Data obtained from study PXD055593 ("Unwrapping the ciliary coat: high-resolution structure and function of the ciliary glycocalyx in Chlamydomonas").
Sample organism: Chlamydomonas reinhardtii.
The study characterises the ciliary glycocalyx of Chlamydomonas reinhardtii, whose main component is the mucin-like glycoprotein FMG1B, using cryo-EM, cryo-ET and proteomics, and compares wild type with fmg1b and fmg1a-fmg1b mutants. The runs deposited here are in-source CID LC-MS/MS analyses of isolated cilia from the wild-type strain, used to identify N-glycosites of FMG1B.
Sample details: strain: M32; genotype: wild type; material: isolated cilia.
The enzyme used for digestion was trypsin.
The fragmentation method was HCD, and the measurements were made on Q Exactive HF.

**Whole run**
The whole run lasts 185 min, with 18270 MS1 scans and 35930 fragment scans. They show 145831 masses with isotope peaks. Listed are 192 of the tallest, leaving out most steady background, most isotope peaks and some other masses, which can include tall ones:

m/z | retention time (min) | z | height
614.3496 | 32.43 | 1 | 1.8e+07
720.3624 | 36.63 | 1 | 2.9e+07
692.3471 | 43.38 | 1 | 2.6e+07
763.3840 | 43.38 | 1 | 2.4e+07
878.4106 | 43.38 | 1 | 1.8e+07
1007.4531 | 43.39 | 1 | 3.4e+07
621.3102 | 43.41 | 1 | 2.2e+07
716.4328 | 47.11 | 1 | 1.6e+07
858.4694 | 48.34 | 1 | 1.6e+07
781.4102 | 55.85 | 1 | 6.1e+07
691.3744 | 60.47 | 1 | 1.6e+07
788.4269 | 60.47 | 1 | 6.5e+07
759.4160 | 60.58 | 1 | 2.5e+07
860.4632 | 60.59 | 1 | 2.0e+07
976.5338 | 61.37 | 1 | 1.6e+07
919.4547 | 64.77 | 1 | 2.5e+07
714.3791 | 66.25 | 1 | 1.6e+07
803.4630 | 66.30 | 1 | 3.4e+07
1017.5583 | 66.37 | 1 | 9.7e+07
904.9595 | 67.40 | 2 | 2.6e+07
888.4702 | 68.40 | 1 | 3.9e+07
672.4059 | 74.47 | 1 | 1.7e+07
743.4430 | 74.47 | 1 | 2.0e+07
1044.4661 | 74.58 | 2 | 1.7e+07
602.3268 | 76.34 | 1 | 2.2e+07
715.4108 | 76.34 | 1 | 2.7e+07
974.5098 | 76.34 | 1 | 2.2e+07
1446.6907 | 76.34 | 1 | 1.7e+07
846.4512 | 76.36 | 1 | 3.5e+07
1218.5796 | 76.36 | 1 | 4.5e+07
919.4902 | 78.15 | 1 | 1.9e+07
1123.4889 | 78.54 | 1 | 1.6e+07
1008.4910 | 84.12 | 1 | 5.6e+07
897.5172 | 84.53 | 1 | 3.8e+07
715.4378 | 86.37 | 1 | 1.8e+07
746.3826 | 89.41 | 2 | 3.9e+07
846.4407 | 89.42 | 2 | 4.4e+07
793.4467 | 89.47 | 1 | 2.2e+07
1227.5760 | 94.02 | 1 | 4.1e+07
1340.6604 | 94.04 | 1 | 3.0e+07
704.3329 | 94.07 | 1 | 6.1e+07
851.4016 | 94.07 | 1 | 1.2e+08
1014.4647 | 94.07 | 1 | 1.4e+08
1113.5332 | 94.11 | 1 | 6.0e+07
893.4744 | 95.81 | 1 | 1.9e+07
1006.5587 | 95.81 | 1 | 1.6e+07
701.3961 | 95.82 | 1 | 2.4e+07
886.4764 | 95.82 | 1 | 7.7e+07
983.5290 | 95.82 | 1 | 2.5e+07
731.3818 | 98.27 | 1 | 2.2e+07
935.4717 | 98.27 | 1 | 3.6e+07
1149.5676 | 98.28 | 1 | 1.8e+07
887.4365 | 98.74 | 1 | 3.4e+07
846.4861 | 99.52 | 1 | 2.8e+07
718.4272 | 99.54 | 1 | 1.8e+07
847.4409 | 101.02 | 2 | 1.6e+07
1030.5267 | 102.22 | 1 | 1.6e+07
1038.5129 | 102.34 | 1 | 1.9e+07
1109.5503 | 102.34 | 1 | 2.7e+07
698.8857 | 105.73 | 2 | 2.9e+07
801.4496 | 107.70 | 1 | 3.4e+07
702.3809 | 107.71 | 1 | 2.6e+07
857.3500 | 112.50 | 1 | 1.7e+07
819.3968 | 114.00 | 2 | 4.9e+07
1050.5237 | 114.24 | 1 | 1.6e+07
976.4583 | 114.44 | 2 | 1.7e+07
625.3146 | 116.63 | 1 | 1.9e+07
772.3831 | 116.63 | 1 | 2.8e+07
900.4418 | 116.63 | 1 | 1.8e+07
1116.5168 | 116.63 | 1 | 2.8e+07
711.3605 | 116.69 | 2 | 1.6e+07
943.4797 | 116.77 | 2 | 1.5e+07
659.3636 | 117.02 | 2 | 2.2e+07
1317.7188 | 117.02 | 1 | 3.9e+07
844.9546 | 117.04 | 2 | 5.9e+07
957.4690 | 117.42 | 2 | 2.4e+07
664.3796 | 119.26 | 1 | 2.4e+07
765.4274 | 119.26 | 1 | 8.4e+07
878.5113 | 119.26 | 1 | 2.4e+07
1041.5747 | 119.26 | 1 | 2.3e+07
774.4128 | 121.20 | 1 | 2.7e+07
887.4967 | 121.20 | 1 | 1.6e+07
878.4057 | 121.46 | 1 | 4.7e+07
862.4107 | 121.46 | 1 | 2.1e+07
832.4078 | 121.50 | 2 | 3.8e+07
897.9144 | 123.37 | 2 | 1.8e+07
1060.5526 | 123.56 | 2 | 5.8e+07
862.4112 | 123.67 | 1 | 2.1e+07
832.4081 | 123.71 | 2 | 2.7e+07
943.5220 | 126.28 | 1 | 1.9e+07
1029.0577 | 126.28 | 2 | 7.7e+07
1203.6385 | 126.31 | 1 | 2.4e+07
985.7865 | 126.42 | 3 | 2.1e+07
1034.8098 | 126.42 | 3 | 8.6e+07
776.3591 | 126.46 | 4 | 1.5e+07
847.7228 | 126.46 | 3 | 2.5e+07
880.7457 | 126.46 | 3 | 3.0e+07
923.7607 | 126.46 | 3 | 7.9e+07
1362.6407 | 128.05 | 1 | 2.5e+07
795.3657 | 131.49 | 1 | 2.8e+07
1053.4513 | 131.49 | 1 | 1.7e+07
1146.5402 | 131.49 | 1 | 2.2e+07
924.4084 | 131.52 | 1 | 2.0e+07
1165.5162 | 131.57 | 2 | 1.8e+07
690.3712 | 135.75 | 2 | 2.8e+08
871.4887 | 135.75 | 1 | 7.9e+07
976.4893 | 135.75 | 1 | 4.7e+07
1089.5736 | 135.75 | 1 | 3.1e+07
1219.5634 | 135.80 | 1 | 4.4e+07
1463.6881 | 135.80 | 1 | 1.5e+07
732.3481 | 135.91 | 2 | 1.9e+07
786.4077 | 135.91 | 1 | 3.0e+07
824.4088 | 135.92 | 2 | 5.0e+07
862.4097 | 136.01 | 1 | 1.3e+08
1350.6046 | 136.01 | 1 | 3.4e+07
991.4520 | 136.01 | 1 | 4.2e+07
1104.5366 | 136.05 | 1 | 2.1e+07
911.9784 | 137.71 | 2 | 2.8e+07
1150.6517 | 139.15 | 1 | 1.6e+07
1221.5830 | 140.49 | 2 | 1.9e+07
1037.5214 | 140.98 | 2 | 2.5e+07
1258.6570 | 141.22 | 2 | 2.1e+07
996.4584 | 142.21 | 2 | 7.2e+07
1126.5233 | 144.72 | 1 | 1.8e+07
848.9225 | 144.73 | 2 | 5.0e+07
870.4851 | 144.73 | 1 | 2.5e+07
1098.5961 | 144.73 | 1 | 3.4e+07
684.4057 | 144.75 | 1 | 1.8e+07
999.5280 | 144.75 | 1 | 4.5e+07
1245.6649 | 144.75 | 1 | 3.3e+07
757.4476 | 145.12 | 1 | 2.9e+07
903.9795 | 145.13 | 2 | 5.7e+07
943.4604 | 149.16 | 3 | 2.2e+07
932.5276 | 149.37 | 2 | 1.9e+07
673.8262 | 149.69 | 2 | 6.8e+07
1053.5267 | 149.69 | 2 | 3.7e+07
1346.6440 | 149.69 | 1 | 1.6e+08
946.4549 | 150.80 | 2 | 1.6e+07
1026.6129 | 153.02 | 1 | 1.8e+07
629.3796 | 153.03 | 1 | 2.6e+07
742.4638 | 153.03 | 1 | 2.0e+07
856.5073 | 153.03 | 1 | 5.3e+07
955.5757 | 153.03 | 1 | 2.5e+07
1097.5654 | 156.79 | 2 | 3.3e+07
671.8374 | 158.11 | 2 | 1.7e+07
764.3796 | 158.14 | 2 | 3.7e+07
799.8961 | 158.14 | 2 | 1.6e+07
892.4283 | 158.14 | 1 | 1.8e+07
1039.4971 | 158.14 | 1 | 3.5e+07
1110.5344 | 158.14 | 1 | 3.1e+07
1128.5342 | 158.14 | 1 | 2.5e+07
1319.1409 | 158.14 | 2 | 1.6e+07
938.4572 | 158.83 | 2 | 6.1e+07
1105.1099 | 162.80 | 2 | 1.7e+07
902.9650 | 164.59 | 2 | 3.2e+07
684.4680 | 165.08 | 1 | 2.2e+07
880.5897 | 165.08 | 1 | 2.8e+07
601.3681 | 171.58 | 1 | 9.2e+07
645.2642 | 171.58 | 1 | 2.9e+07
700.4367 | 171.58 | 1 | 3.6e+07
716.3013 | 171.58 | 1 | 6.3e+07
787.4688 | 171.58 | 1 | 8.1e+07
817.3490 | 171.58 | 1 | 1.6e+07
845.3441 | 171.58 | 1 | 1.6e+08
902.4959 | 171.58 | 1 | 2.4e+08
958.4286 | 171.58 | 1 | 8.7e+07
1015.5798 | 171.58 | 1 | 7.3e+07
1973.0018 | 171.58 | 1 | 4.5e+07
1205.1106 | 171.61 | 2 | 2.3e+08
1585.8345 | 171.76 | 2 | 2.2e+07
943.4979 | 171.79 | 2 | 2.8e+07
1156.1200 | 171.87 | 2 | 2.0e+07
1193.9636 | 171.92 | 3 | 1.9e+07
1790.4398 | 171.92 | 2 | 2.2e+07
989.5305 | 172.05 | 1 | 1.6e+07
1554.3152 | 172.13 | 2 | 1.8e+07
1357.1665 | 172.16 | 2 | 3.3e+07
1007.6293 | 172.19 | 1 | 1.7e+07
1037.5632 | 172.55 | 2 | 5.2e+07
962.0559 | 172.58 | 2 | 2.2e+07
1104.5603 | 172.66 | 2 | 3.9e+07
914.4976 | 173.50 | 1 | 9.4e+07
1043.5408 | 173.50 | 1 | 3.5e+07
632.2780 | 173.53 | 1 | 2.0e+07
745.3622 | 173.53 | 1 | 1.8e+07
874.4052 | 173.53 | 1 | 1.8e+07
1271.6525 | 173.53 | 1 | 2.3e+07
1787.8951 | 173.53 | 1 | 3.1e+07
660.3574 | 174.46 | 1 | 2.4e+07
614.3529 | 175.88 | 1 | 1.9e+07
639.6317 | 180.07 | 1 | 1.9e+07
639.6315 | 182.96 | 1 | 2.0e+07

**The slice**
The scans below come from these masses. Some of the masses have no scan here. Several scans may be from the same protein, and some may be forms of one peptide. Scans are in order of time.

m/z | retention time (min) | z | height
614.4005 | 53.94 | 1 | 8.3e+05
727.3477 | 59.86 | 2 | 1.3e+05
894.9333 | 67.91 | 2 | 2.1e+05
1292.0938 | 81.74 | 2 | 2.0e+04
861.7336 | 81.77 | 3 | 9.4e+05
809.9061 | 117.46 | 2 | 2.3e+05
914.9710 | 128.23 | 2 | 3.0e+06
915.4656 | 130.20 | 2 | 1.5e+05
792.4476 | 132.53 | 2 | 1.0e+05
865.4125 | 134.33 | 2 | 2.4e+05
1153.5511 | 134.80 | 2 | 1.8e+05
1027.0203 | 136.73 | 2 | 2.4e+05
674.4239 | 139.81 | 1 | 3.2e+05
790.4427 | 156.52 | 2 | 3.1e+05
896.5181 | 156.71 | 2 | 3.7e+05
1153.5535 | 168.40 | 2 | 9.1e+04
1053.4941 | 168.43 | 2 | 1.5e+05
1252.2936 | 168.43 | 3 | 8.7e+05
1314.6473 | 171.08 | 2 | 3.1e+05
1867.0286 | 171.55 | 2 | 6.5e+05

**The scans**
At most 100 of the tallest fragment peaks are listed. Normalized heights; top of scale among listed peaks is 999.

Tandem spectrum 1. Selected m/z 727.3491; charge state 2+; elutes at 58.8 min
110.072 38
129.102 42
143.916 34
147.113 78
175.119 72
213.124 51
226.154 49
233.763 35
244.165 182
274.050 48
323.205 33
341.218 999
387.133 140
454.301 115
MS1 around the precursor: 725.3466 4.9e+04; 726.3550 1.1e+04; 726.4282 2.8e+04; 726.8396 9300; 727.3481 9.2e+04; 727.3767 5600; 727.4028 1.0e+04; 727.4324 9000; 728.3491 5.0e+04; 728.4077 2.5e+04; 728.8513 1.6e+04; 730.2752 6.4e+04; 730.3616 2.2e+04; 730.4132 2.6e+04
Call: TGDM[+15.9949]KHSGGGPAPPK picked at isotope +1
Probability: 60%
Protein: Microtubule-associated protein EB1 (CHLRE_17g741200v5, Q84TR5), if the peptide is right
Ions assigned:
- 110.072: immonium H
- 129.102: y1-H2O
- 147.113: y1
- 226.154: y2-H2O
- 244.165: y2
- 323.205: y3-H2O
- 341.218: y3

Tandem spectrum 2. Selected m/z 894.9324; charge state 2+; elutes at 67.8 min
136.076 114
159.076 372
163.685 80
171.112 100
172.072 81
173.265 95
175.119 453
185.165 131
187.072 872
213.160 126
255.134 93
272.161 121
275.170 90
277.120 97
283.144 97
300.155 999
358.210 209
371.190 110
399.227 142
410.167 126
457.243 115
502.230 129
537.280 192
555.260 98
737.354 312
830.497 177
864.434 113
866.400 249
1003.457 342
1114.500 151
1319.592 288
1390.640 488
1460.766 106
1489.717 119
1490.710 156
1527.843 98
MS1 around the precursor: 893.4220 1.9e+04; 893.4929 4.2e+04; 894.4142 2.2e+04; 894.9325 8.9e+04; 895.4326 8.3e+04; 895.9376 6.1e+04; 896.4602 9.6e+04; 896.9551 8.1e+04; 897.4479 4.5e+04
Call: DALVASTQHEAEYAQR
Probability: 99%
Protein: Uncharacterized protein (CHLRE_04g225200v5, A0A2K3DUK2)
Ions assigned:
- 136.076: immonium Y
- 159.076: a2
- 171.112: int. VA
- 175.119: y1
- 185.165: int. LV-CO
- 187.072: b2
- 213.160: int. LV
- 272.161: a3
- 300.155: b3
- 399.227: b4
- 502.230: y8^2
- 537.280: y4
- 737.354: y6
- 866.400: y7
- 1003.457: y8
- 1114.500: y9-NH3
- 1319.592: y11
- 1390.640: y12
- 1489.717: y13
- 1490.710: y13 iso1

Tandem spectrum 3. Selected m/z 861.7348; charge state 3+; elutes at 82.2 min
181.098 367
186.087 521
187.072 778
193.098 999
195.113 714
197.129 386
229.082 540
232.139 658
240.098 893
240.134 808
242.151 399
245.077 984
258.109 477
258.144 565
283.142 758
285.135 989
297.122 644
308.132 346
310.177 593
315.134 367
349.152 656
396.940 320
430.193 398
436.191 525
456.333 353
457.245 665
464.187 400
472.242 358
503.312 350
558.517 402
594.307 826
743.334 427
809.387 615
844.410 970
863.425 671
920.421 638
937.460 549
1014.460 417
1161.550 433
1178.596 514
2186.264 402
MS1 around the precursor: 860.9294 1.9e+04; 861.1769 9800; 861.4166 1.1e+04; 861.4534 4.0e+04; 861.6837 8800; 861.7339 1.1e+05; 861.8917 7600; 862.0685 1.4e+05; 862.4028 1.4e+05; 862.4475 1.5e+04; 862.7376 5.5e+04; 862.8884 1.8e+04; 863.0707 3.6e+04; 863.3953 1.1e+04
Call: [+42.0106]-ADEKEQQGEQGYQLQSQHFYK
Probability: 99%
Protein: Dynein 11 kDa light chain, flagellar outer arm (Q39579)
Ions assigned:
- 229.082: b2
- 308.132: b5^2
- 310.177: y2
- 349.152: int. QGY
- 436.191: b7^2
- 457.245: y3
- 594.307: y4
- 743.334: b6
- 809.387: y6
- 920.421: y7-NH3
- 937.460: y7
- 1161.550: y9-NH3
- 1178.596: y9

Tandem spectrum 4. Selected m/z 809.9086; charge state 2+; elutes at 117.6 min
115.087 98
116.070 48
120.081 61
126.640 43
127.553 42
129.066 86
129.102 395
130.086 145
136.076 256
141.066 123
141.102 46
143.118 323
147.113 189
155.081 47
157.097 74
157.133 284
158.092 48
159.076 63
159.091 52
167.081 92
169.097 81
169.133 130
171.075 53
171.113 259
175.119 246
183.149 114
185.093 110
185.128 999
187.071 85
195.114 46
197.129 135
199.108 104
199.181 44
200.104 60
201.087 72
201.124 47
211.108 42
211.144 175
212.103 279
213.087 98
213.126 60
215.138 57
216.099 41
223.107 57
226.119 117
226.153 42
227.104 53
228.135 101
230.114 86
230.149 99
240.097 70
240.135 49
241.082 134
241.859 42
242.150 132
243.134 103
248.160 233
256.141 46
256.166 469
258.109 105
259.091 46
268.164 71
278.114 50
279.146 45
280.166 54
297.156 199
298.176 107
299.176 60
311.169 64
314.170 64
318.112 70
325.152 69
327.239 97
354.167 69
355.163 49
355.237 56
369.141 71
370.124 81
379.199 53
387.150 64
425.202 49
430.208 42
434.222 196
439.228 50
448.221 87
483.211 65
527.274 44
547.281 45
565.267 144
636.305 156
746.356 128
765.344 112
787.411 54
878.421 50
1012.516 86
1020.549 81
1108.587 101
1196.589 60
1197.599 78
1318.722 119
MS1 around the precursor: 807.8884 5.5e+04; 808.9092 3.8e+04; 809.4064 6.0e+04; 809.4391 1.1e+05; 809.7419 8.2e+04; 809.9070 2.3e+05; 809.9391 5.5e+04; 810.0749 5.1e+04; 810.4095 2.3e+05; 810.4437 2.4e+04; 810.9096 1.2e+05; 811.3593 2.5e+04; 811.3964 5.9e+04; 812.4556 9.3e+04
Call: LAAVQEEIEAMGETK
Probability: 99%
Protein: Coiled-coil flagellar protein (MBO2, Q8S4W6)
Ions assigned:
- 129.102: y1-H2O
- 130.086: y1-NH3
- 147.113: y1
- 157.133: a2
- 185.128: b2
- 230.149: y2-H2O
- 242.150: int. AAV
- 248.160: y2
- 256.166: b3
- 314.170: int. IEA
- 318.112: int. MGE
- 327.239: a4
- 355.237: b4
- 369.141: int. QEE-H2O
- 387.150: int. QEE
- 434.222: y4
- 565.267: y5
- 636.305: y6
- 765.344: y7
- 878.421: y8

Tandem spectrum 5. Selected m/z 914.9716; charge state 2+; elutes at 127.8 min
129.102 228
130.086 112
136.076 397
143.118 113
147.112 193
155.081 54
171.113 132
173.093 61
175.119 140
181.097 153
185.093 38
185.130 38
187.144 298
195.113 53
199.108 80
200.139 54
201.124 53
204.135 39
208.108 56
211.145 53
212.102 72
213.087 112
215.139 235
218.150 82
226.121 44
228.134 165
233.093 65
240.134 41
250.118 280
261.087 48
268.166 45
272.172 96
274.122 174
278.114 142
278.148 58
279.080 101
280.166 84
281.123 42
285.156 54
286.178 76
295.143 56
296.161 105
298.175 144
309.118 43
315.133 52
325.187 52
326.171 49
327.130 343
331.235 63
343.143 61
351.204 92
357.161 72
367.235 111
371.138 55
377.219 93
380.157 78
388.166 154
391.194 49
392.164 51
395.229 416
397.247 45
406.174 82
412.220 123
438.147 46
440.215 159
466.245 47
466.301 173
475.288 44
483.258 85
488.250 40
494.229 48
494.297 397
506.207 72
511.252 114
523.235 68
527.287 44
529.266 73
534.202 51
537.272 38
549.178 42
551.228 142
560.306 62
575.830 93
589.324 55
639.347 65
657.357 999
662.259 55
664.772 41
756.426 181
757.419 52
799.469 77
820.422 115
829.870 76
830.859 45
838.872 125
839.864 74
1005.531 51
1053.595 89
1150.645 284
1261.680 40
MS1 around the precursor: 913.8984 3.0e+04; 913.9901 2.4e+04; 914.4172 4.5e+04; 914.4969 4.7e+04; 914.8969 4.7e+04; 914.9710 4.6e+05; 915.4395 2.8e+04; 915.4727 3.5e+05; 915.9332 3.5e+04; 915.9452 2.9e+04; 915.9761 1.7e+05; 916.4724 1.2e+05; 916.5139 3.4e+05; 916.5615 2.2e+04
Call: TLATPDLGC[+57.0215]TPINLGTGK
Probability: 55%
Protein: UDP-glucose 4-epimerase (CHLRE_04g214502v5, A8J9S9), if the peptide is right
Ions assigned:
- 129.102: y1-H2O
- 130.086: y1-NH3
- 147.112: y1
- 187.144: a2
- 204.135: y2
- 215.139: b2
- 268.166: b3-H2O
- 286.178: b3
- 475.288: y5
- 589.324: y6
- 799.469: y8

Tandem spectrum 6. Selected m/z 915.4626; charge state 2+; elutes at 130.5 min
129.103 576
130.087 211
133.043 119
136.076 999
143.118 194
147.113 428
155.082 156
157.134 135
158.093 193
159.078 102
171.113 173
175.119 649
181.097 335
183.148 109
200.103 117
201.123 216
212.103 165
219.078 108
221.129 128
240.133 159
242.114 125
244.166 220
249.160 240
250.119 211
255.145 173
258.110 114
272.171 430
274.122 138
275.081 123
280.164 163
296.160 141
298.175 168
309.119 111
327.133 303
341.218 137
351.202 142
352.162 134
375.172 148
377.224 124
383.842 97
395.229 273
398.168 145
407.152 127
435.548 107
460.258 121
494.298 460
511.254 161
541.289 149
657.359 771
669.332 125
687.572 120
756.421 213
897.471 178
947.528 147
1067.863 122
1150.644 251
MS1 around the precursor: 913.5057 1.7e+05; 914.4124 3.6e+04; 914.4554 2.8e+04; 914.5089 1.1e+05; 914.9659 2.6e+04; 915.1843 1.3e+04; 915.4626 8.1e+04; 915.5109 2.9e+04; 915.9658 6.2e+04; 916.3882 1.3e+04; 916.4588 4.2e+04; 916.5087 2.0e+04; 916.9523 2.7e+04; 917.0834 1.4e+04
Call: no peptide assigned

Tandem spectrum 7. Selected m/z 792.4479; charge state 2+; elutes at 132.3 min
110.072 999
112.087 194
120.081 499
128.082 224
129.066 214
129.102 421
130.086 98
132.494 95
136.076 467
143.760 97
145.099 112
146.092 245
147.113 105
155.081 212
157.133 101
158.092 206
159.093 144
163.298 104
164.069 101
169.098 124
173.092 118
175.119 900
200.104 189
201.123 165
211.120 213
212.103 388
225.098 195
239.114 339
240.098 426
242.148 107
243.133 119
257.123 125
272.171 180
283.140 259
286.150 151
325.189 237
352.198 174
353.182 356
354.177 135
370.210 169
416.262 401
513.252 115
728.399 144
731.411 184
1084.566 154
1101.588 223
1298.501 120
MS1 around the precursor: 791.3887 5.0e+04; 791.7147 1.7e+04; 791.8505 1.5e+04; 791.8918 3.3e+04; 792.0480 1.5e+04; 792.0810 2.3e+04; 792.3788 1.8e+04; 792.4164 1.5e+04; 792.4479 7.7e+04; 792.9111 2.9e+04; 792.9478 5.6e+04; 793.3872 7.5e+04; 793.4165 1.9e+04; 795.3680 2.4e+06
Call: QQLLQLEVTDLQR
Probability: 99%
Protein: Coiled-coil flagellar protein (MBO2, Q8S4W6)
Ions assigned:
- 112.087: immonium R-NH3
- 158.092: y1-NH3
- 175.119: y1
- 239.114: b2-H2O
- 240.098: b2-NH3
- 257.123: b2
- 286.150: y2-NH3
- 352.198: b3-H2O
- 353.182: b3-NH3
- 370.210: b3
- 416.262: y3
- 731.411: y6
- 1084.566: y9-NH3
- 1101.588: y9

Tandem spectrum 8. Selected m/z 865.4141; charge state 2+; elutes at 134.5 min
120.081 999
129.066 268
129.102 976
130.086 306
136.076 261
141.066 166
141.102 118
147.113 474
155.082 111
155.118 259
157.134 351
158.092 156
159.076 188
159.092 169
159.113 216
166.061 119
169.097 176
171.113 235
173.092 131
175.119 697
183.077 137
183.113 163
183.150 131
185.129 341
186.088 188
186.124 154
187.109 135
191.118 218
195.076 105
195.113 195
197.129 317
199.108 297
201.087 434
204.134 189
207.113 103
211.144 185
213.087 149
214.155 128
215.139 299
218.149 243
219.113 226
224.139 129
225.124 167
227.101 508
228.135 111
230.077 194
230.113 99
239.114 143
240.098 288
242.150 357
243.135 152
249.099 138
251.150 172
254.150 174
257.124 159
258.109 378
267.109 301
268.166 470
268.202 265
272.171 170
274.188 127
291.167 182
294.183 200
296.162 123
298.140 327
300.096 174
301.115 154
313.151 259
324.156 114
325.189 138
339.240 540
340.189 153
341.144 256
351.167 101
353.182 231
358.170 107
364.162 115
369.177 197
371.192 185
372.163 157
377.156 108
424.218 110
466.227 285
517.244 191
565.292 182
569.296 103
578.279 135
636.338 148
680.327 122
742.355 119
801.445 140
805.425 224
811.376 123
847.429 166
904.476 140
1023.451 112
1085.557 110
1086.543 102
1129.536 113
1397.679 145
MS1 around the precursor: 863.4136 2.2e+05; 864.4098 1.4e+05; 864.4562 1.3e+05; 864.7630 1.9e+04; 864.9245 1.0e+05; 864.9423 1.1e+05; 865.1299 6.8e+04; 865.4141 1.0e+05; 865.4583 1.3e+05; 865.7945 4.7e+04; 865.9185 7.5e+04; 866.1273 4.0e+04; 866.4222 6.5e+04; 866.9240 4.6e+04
Call: PPEAAVAAGGDGGGTSGSSGK
Probability: 80%
Protein: Uncharacterized protein (CHLRE_04g225200v5, A0A2K3DUK2), if the peptide is right
Ions assigned:
- 129.102: y1-H2O
- 130.086: y1-NH3
- 147.113: y1
- 186.124: y2-H2O
- 187.109: y2-NH3
- 195.113: b2
- 204.134: y2
- 291.167: y3
- 296.162: a3
- 324.156: b3
- 466.227: b5
- 565.292: b6
- 636.338: b7
- 680.327: y8
- 1023.451: y13

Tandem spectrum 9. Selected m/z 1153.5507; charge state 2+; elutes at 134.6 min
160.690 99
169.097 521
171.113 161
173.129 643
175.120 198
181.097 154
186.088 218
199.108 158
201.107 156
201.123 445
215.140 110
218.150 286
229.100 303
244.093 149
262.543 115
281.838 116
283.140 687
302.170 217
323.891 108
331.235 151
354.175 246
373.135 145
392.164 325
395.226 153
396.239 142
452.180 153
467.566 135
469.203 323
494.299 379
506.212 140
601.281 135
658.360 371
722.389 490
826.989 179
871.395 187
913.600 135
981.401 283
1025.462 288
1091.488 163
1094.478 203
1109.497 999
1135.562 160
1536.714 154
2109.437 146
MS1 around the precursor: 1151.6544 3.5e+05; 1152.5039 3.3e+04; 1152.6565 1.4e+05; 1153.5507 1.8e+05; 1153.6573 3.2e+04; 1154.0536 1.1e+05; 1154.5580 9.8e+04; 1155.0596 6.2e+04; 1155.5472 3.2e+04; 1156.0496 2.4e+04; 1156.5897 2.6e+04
Call: SLTPANADVDDLEENPMYLAK
Probability: 90%
Protein: Dynein 16 kDa light chain, flagellar outer arm (Q39592)
Ions assigned:
- 173.129: a2
- 201.123: b2
- 218.150: y2
- 283.140: int. PAN
- 302.170: b3
- 331.235: y3
- 354.175: int. PANA
- 373.135: int. EEN
- 392.164: int. PMY
- 469.203: int. PANAD
- 494.299: y4
- 722.389: y6
- 1536.714: y13

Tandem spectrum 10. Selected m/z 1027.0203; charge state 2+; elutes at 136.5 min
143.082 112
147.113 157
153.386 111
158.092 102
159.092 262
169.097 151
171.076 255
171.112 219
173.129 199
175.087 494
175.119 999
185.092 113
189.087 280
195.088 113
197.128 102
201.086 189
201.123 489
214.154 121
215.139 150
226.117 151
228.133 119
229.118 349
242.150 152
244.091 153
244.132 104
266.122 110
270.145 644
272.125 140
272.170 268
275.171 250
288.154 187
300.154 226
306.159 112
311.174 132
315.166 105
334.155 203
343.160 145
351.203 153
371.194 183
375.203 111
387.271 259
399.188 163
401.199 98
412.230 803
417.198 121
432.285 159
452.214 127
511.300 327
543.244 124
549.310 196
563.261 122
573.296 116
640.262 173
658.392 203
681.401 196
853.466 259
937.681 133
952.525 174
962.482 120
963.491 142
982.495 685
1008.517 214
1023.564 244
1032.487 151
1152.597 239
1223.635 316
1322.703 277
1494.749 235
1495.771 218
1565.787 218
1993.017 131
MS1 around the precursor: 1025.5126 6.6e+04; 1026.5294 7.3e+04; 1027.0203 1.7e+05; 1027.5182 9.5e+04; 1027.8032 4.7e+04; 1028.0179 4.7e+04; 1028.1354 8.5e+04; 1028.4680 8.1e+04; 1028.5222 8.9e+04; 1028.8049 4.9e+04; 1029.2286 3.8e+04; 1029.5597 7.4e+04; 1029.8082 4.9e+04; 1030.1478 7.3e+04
Call: STVEAAGDVAEAVGDAVVHGAK
Probability: 99%
Protein: Uncharacterized protein (CHLRE_14g632350v5, A0A2K3CYS9)
Ions assigned:
- 147.113: y1
- 171.076: b2-H2O
- 189.087: b2
- 201.123: y2-NH3
- 228.133: int. AVG
- 244.091: int. AGD
- 266.122: int. HGA
- 270.145: b3-H2O
- 272.125: int. EAA
- 275.171: y3
- 288.154: b3
- 300.154: int. VEA
- 343.160: int. AGDV
- 371.194: int. VEAA
- 399.188: b4-H2O
- 401.199: int. TVEA
- 412.230: y4
- 417.198: b4
- 511.300: y5
- 681.401: y7
- 952.525: y10
- 1023.564: y11
- 1152.597: y12
- 1223.635: y13
- 1322.703: y14
- 1494.749: y16
- 1565.787: y17

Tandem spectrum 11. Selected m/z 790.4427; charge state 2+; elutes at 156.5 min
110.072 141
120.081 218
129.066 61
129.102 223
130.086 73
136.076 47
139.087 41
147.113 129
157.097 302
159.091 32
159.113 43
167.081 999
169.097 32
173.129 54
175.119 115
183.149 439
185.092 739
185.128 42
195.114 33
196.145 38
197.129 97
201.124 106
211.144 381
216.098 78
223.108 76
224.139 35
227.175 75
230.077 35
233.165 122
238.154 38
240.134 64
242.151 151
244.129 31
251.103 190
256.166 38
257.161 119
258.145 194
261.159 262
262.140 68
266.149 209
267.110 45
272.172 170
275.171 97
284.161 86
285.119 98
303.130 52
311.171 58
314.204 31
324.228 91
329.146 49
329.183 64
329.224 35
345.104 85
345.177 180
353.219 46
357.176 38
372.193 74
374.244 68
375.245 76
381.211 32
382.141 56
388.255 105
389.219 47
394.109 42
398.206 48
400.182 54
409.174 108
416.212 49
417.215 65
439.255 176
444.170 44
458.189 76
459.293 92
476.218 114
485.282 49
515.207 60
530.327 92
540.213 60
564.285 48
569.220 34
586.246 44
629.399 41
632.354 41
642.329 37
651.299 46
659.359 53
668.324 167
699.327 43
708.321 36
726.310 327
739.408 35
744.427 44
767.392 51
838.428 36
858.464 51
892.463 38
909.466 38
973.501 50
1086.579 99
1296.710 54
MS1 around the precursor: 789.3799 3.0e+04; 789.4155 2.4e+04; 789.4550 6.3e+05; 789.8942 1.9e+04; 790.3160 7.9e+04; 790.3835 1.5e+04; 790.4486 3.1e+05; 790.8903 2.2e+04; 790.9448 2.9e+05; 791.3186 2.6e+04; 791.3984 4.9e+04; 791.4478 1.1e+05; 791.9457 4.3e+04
Call: PSVPLLDNDVAALQK
Probability: 99%
Protein: Coiled-coil flagellar protein (MBO2, Q8S4W6)
Ions assigned:
- 129.102: y1-H2O
- 130.086: y1-NH3
- 147.113: y1
- 157.097: a2
- 167.081: b2-H2O
- 185.092: b2
- 242.151: int. VAA
- 256.166: a3
- 257.161: y2-H2O
- 258.145: y2-NH3
- 266.149: b3-H2O
- 275.171: y2
- 284.161: b3
- 324.228: int. PLL
- 329.146: int. NDV
- 345.104: int. DND
- 353.219: a4
- 357.176: int. DVAA
- 381.211: b4
- 388.255: y3
- 400.182: int. NDVA
- 439.255: int. PLLD
- 444.170: int. DNDV
- 458.189: int. LDND
- 459.293: y4
- 530.327: y5
- 629.399: y6
- 668.324: int. PLLDND
- 744.427: y7
- 858.464: y8
- 973.501: y9
- 1086.579: y10
- 1296.710: y12

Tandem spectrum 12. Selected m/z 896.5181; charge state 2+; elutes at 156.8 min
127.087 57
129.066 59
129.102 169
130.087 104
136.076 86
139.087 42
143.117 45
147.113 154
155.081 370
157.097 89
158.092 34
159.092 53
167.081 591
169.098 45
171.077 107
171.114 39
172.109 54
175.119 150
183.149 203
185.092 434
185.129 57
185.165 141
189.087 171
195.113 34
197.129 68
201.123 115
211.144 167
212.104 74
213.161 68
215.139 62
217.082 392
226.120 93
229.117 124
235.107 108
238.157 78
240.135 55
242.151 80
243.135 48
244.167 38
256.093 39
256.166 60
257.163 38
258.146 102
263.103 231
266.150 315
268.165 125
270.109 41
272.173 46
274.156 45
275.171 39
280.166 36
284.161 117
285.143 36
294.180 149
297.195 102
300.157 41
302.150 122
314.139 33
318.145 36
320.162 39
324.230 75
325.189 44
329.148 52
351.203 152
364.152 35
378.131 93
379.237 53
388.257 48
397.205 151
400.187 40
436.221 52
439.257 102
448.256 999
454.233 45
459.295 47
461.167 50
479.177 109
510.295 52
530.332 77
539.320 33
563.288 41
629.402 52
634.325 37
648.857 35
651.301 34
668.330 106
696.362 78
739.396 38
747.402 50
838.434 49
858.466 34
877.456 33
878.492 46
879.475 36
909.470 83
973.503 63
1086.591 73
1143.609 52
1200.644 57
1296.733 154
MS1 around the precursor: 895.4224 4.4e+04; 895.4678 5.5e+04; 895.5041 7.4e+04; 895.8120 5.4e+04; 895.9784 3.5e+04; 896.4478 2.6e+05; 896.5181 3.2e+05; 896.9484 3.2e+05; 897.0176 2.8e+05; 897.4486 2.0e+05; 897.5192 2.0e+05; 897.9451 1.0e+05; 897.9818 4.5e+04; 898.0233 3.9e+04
Against scan 11, this peptide measures about 212.15 Da heavier. Shared peaks include scan 11's y3, y4, y5, y6, y8, y9, y10 and y12.
Call: LVPSVPLLDNDVAALQK
Probability: 90%
Protein: Coiled-coil flagellar protein (MBO2, Q8S4W6)
Ions assigned:
- 129.102: y1-H2O
- 130.087: y1-NH3
- 147.113: y1
- 185.165: a2
- 213.161: b2
- 257.163: y2-H2O
- 258.146: y2-NH3
- 275.171: y2
- 379.237: b4-H2O
- 388.257: y3
- 459.295: y4
- 530.332: y5
- 629.402: y6
- 648.857: y12^2
- 858.466: y8
- 973.503: y9
- 1086.591: y10
- 1296.733: y12

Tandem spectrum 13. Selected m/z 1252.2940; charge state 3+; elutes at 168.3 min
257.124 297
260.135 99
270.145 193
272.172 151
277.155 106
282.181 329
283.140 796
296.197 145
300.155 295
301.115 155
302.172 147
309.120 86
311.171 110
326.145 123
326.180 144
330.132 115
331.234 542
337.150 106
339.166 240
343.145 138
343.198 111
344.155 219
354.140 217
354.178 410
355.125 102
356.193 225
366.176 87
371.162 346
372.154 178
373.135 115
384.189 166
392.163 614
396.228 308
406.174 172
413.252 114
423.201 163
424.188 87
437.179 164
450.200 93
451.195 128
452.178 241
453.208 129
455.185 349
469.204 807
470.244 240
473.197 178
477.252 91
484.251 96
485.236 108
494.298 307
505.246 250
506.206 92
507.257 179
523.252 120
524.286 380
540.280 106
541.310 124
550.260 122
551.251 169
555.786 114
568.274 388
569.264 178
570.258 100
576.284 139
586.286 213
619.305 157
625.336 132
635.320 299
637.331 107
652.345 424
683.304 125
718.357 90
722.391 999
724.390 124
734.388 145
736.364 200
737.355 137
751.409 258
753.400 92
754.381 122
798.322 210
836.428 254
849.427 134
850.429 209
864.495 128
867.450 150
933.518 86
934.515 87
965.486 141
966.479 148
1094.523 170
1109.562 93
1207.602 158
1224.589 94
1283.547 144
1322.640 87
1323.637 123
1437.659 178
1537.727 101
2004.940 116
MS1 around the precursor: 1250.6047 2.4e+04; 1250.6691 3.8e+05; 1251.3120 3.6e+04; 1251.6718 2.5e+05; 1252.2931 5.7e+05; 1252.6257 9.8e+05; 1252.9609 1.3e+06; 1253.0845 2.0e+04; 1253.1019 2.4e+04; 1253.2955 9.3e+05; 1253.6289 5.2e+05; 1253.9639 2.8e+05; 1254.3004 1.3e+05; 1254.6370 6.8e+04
Against scan 9, this peptide measures about 1448.77 Da heavier. The peaks in common include scan 9's y3, y4 and y6.
Call: IEGANTPALNQQVLSLTPANADVDDLEENPMYLAK
Probability: 99%
Protein: Dynein 16 kDa light chain, flagellar outer arm (Q39592)
Ions assigned:
- 257.124: int. ANA
- 270.145: int. TPA
- 282.181: int. PAL
- 283.140: int. PAN
- 300.155: b3
- 301.115: int. NAD
- 302.172: int. SLT
- 330.132: int. DVD
- 331.234: y3
- 343.145: int. NPM
- 344.155: int. GANT
- 354.178: int. PANA
- 355.125: int. EEN-H2O
- 356.193: int. LNQ
- 372.154: int. EGAN
- 373.135: int. EEN
- 384.189: int. ANTP
- 392.163: int. PMY
- 469.204: int. PANAD
- 484.251: int. LNQQ
- 485.236: b5
- 494.298: y4
- 505.246: int. PMYL
- 506.206: int. NPMY
- 524.286: int. PALNQ
- 568.274: b6-H2O
- 569.264: b6-NH3
- 576.284: int. PMYLA
- 586.286: b6
- 625.336: y5
- 652.345: int. PALNQQ
- 722.391: y6
- 736.364: b8-H2O
- 737.355: b8-NH3
- 754.381: b8
- 836.428: y7
- 850.429: b9-NH3
- 867.450: b9
- 965.486: y8
- 1094.523: y9
- 1109.562: b11
- 1207.602: y10
- 1322.640: y11
- 1323.637: y24^2
- 1437.659: y12
- 2004.940: y18

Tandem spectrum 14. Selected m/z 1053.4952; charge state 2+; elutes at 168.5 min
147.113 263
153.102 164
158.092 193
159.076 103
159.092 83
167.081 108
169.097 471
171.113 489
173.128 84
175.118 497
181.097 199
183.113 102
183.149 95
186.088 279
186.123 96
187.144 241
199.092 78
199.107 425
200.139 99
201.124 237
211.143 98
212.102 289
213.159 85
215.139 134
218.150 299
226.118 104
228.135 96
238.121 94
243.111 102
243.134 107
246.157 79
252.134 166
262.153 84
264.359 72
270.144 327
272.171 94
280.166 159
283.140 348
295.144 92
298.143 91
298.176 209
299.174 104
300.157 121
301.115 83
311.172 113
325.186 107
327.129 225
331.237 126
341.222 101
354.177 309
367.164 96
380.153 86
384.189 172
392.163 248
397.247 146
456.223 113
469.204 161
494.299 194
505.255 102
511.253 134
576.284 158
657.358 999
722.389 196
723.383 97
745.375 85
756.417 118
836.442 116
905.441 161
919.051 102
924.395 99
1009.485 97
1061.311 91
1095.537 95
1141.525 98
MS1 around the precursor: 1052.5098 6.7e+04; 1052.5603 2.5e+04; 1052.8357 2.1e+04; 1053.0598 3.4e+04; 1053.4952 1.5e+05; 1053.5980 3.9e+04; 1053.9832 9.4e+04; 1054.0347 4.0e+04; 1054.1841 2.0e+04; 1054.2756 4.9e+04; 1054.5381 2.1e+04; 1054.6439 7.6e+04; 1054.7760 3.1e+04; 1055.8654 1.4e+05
Relative to scan 9, the neutral mass is about 200.11 Da lighter. The peaks in common include scan 9's y2, y3, y4 and y6.
Call: TPANADVDDLEENPMYLAK
Probability: 99%
Protein: Dynein 16 kDa light chain, flagellar outer arm (Q39592)
Ions assigned:
- 147.113: y1
- 171.113: a2
- 181.097: b2-H2O
- 199.107: b2
- 200.139: y2-H2O
- 201.124: y2-NH3
- 218.150: y2
- 252.134: b3-H2O
- 270.144: b3
- 283.140: int. PAN
- 301.115: int. NAD
- 331.237: y3
- 354.177: int. PANA
- 367.164: b4-NH3
- 384.189: b4
- 392.163: int. PMY
- 469.204: int. PANAD
- 494.299: y4
- 576.284: int. PMYLA
- 722.389: y6
- 836.442: y7

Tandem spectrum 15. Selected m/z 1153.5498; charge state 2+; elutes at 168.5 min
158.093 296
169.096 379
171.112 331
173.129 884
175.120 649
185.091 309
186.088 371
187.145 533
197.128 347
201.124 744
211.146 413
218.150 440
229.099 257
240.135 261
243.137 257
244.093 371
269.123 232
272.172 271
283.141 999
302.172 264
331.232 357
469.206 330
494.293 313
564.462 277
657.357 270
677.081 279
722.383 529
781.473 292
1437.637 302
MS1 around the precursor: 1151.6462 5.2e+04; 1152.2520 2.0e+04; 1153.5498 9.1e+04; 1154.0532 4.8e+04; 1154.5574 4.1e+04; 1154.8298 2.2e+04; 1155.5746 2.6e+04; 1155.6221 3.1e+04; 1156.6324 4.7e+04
Same precursor as scan 9, but 34 min later. Shared peaks include that scan's b2, b3, y2, y3, y4 and y6.
Call: SLTPANADVDDLEENPMYLAK
Probability: 90%
Protein: Dynein 16 kDa light chain, flagellar outer arm (Q39592)
Ions assigned:
- 173.129: a2
- 201.124: b2
- 218.150: y2
- 283.141: int. PAN
- 302.172: b3
- 331.232: y3
- 494.293: y4
- 722.383: y6
- 1437.637: y12

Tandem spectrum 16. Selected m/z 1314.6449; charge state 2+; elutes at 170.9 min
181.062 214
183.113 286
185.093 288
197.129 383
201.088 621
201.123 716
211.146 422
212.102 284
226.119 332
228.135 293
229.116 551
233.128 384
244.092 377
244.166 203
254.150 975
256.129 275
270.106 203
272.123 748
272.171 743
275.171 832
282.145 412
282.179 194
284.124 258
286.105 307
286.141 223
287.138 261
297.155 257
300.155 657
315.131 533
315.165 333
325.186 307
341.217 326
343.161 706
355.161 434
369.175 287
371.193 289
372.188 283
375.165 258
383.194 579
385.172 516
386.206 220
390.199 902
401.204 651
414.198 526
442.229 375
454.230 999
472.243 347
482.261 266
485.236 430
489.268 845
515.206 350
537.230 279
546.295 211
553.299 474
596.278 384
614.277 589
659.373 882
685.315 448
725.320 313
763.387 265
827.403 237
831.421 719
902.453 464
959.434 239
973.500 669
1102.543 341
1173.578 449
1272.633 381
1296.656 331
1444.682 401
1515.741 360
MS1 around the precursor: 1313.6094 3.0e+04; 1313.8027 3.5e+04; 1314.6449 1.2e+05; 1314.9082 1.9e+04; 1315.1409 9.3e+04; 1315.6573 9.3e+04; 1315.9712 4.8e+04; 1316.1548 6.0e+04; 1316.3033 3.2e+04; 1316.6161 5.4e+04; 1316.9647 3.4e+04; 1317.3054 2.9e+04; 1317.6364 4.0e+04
Call: ATVEAVGDVAEAAGDVAEAAGDAVVDGAK
Probability: 99%
Protein: Uncharacterized protein (CHLRE_14g632350v5, A0A2K3CYS9)
Ions assigned:
- 201.088: int. EA
- 201.123: y2-NH3
- 228.135: int. AVG
- 229.116: int. VE
- 244.092: int. AGD
- 244.166: a3
- 254.150: b3-H2O
- 272.123: int. VGD
- 275.171: y3
- 282.145: int. VEA-H2O
- 286.141: int. DVA
- 300.155: int. VEA
- 315.131: int. AAGD
- 343.161: int. AVGD
- 371.193: int. VGDV
- 372.188: y4-H2O
- 383.194: b4-H2O
- 390.199: y4
- 401.204: b4
- 454.230: b5-H2O
- 472.243: b5
- 489.268: y5
- 553.299: b6-H2O
- 659.373: y7
- 831.421: y9
- 902.453: y10
- 973.500: y11
- 1102.543: y12
- 1173.578: y13
- 1272.633: y14
- 1444.682: y16
- 1515.741: y17

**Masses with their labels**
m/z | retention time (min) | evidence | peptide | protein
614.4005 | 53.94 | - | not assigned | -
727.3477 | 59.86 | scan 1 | TGDM[+15.9949]KHSGGGPAPPK picked at isotope +1 (uncertain) | Microtubule-associated protein EB1 (Q84TR5), if the peptide is right
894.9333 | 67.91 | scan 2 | DALVASTQHEAEYAQR | Uncharacterized protein (A0A2K3DUK2)
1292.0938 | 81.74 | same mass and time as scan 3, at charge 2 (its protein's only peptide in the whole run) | [+42.0106]-ADEKEQQGEQGYQLQSQHFYK | Dynein 11 kDa light chain, flagellar outer arm (Q39579) (rests on one peptide)
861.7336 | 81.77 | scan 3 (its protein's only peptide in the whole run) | [+42.0106]-ADEKEQQGEQGYQLQSQHFYK | Dynein 11 kDa light chain, flagellar outer arm (Q39579) (rests on one peptide)
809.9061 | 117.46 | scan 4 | LAAVQEEIEAMGETK | MBO2
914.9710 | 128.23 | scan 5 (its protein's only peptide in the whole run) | TLATPDLGC[+57.0215]TPINLGTGK (uncertain) | UDP-glucose 4-epimerase (A8J9S9), if the peptide is right (rests on one peptide)
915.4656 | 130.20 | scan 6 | not assigned | -
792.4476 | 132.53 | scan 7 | QQLLQLEVTDLQR | MBO2
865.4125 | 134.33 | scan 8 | PPEAAVAAGGDGGGTSGSSGK (uncertain) | Uncharacterized protein (A0A2K3DUK2), if the peptide is right
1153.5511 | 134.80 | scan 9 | SLTPANADVDDLEENPMYLAK | Dynein 16 kDa light chain, flagellar outer arm (Q39592)
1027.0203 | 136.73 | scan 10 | STVEAAGDVAEAVGDAVVHGAK | Uncharacterized protein (A0A2K3CYS9)
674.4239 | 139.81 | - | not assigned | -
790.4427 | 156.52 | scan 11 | PSVPLLDNDVAALQK | MBO2
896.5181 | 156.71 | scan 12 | LVPSVPLLDNDVAALQK | MBO2
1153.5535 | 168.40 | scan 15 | SLTPANADVDDLEENPMYLAK | Dynein 16 kDa light chain, flagellar outer arm (Q39592)
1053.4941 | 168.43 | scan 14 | TPANADVDDLEENPMYLAK | Dynein 16 kDa light chain, flagellar outer arm (Q39592)
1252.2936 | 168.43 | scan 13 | IEGANTPALNQQVLSLTPANADVDDLEENPMYLAK | Dynein 16 kDa light chain, flagellar outer arm (Q39592)
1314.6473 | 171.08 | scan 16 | ATVEAVGDVAEAAGDVAEAAGDAVVDGAK | Uncharacterized protein (A0A2K3CYS9)
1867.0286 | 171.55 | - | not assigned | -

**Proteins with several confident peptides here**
- Scans 4, 7, 11 and 12: 4 peptides of Coiled-coil flagellar protein (MBO2, Q8S4W6). These scans cover residues 109-121, 180-194 and 669-685 of its 920 residues.
- Scans 9, 13, 14 and 15: 3 peptides of Dynein 16 kDa light chain, flagellar outer arm (Q39592). These scans cover residues 99-133 of its 156 residues.
- Scans 10 and 16: 2 peptides of Uncharacterized protein (CHLRE_14g632350v5, A0A2K3CYS9). These scans cover residues 238-288 of its 394 residues.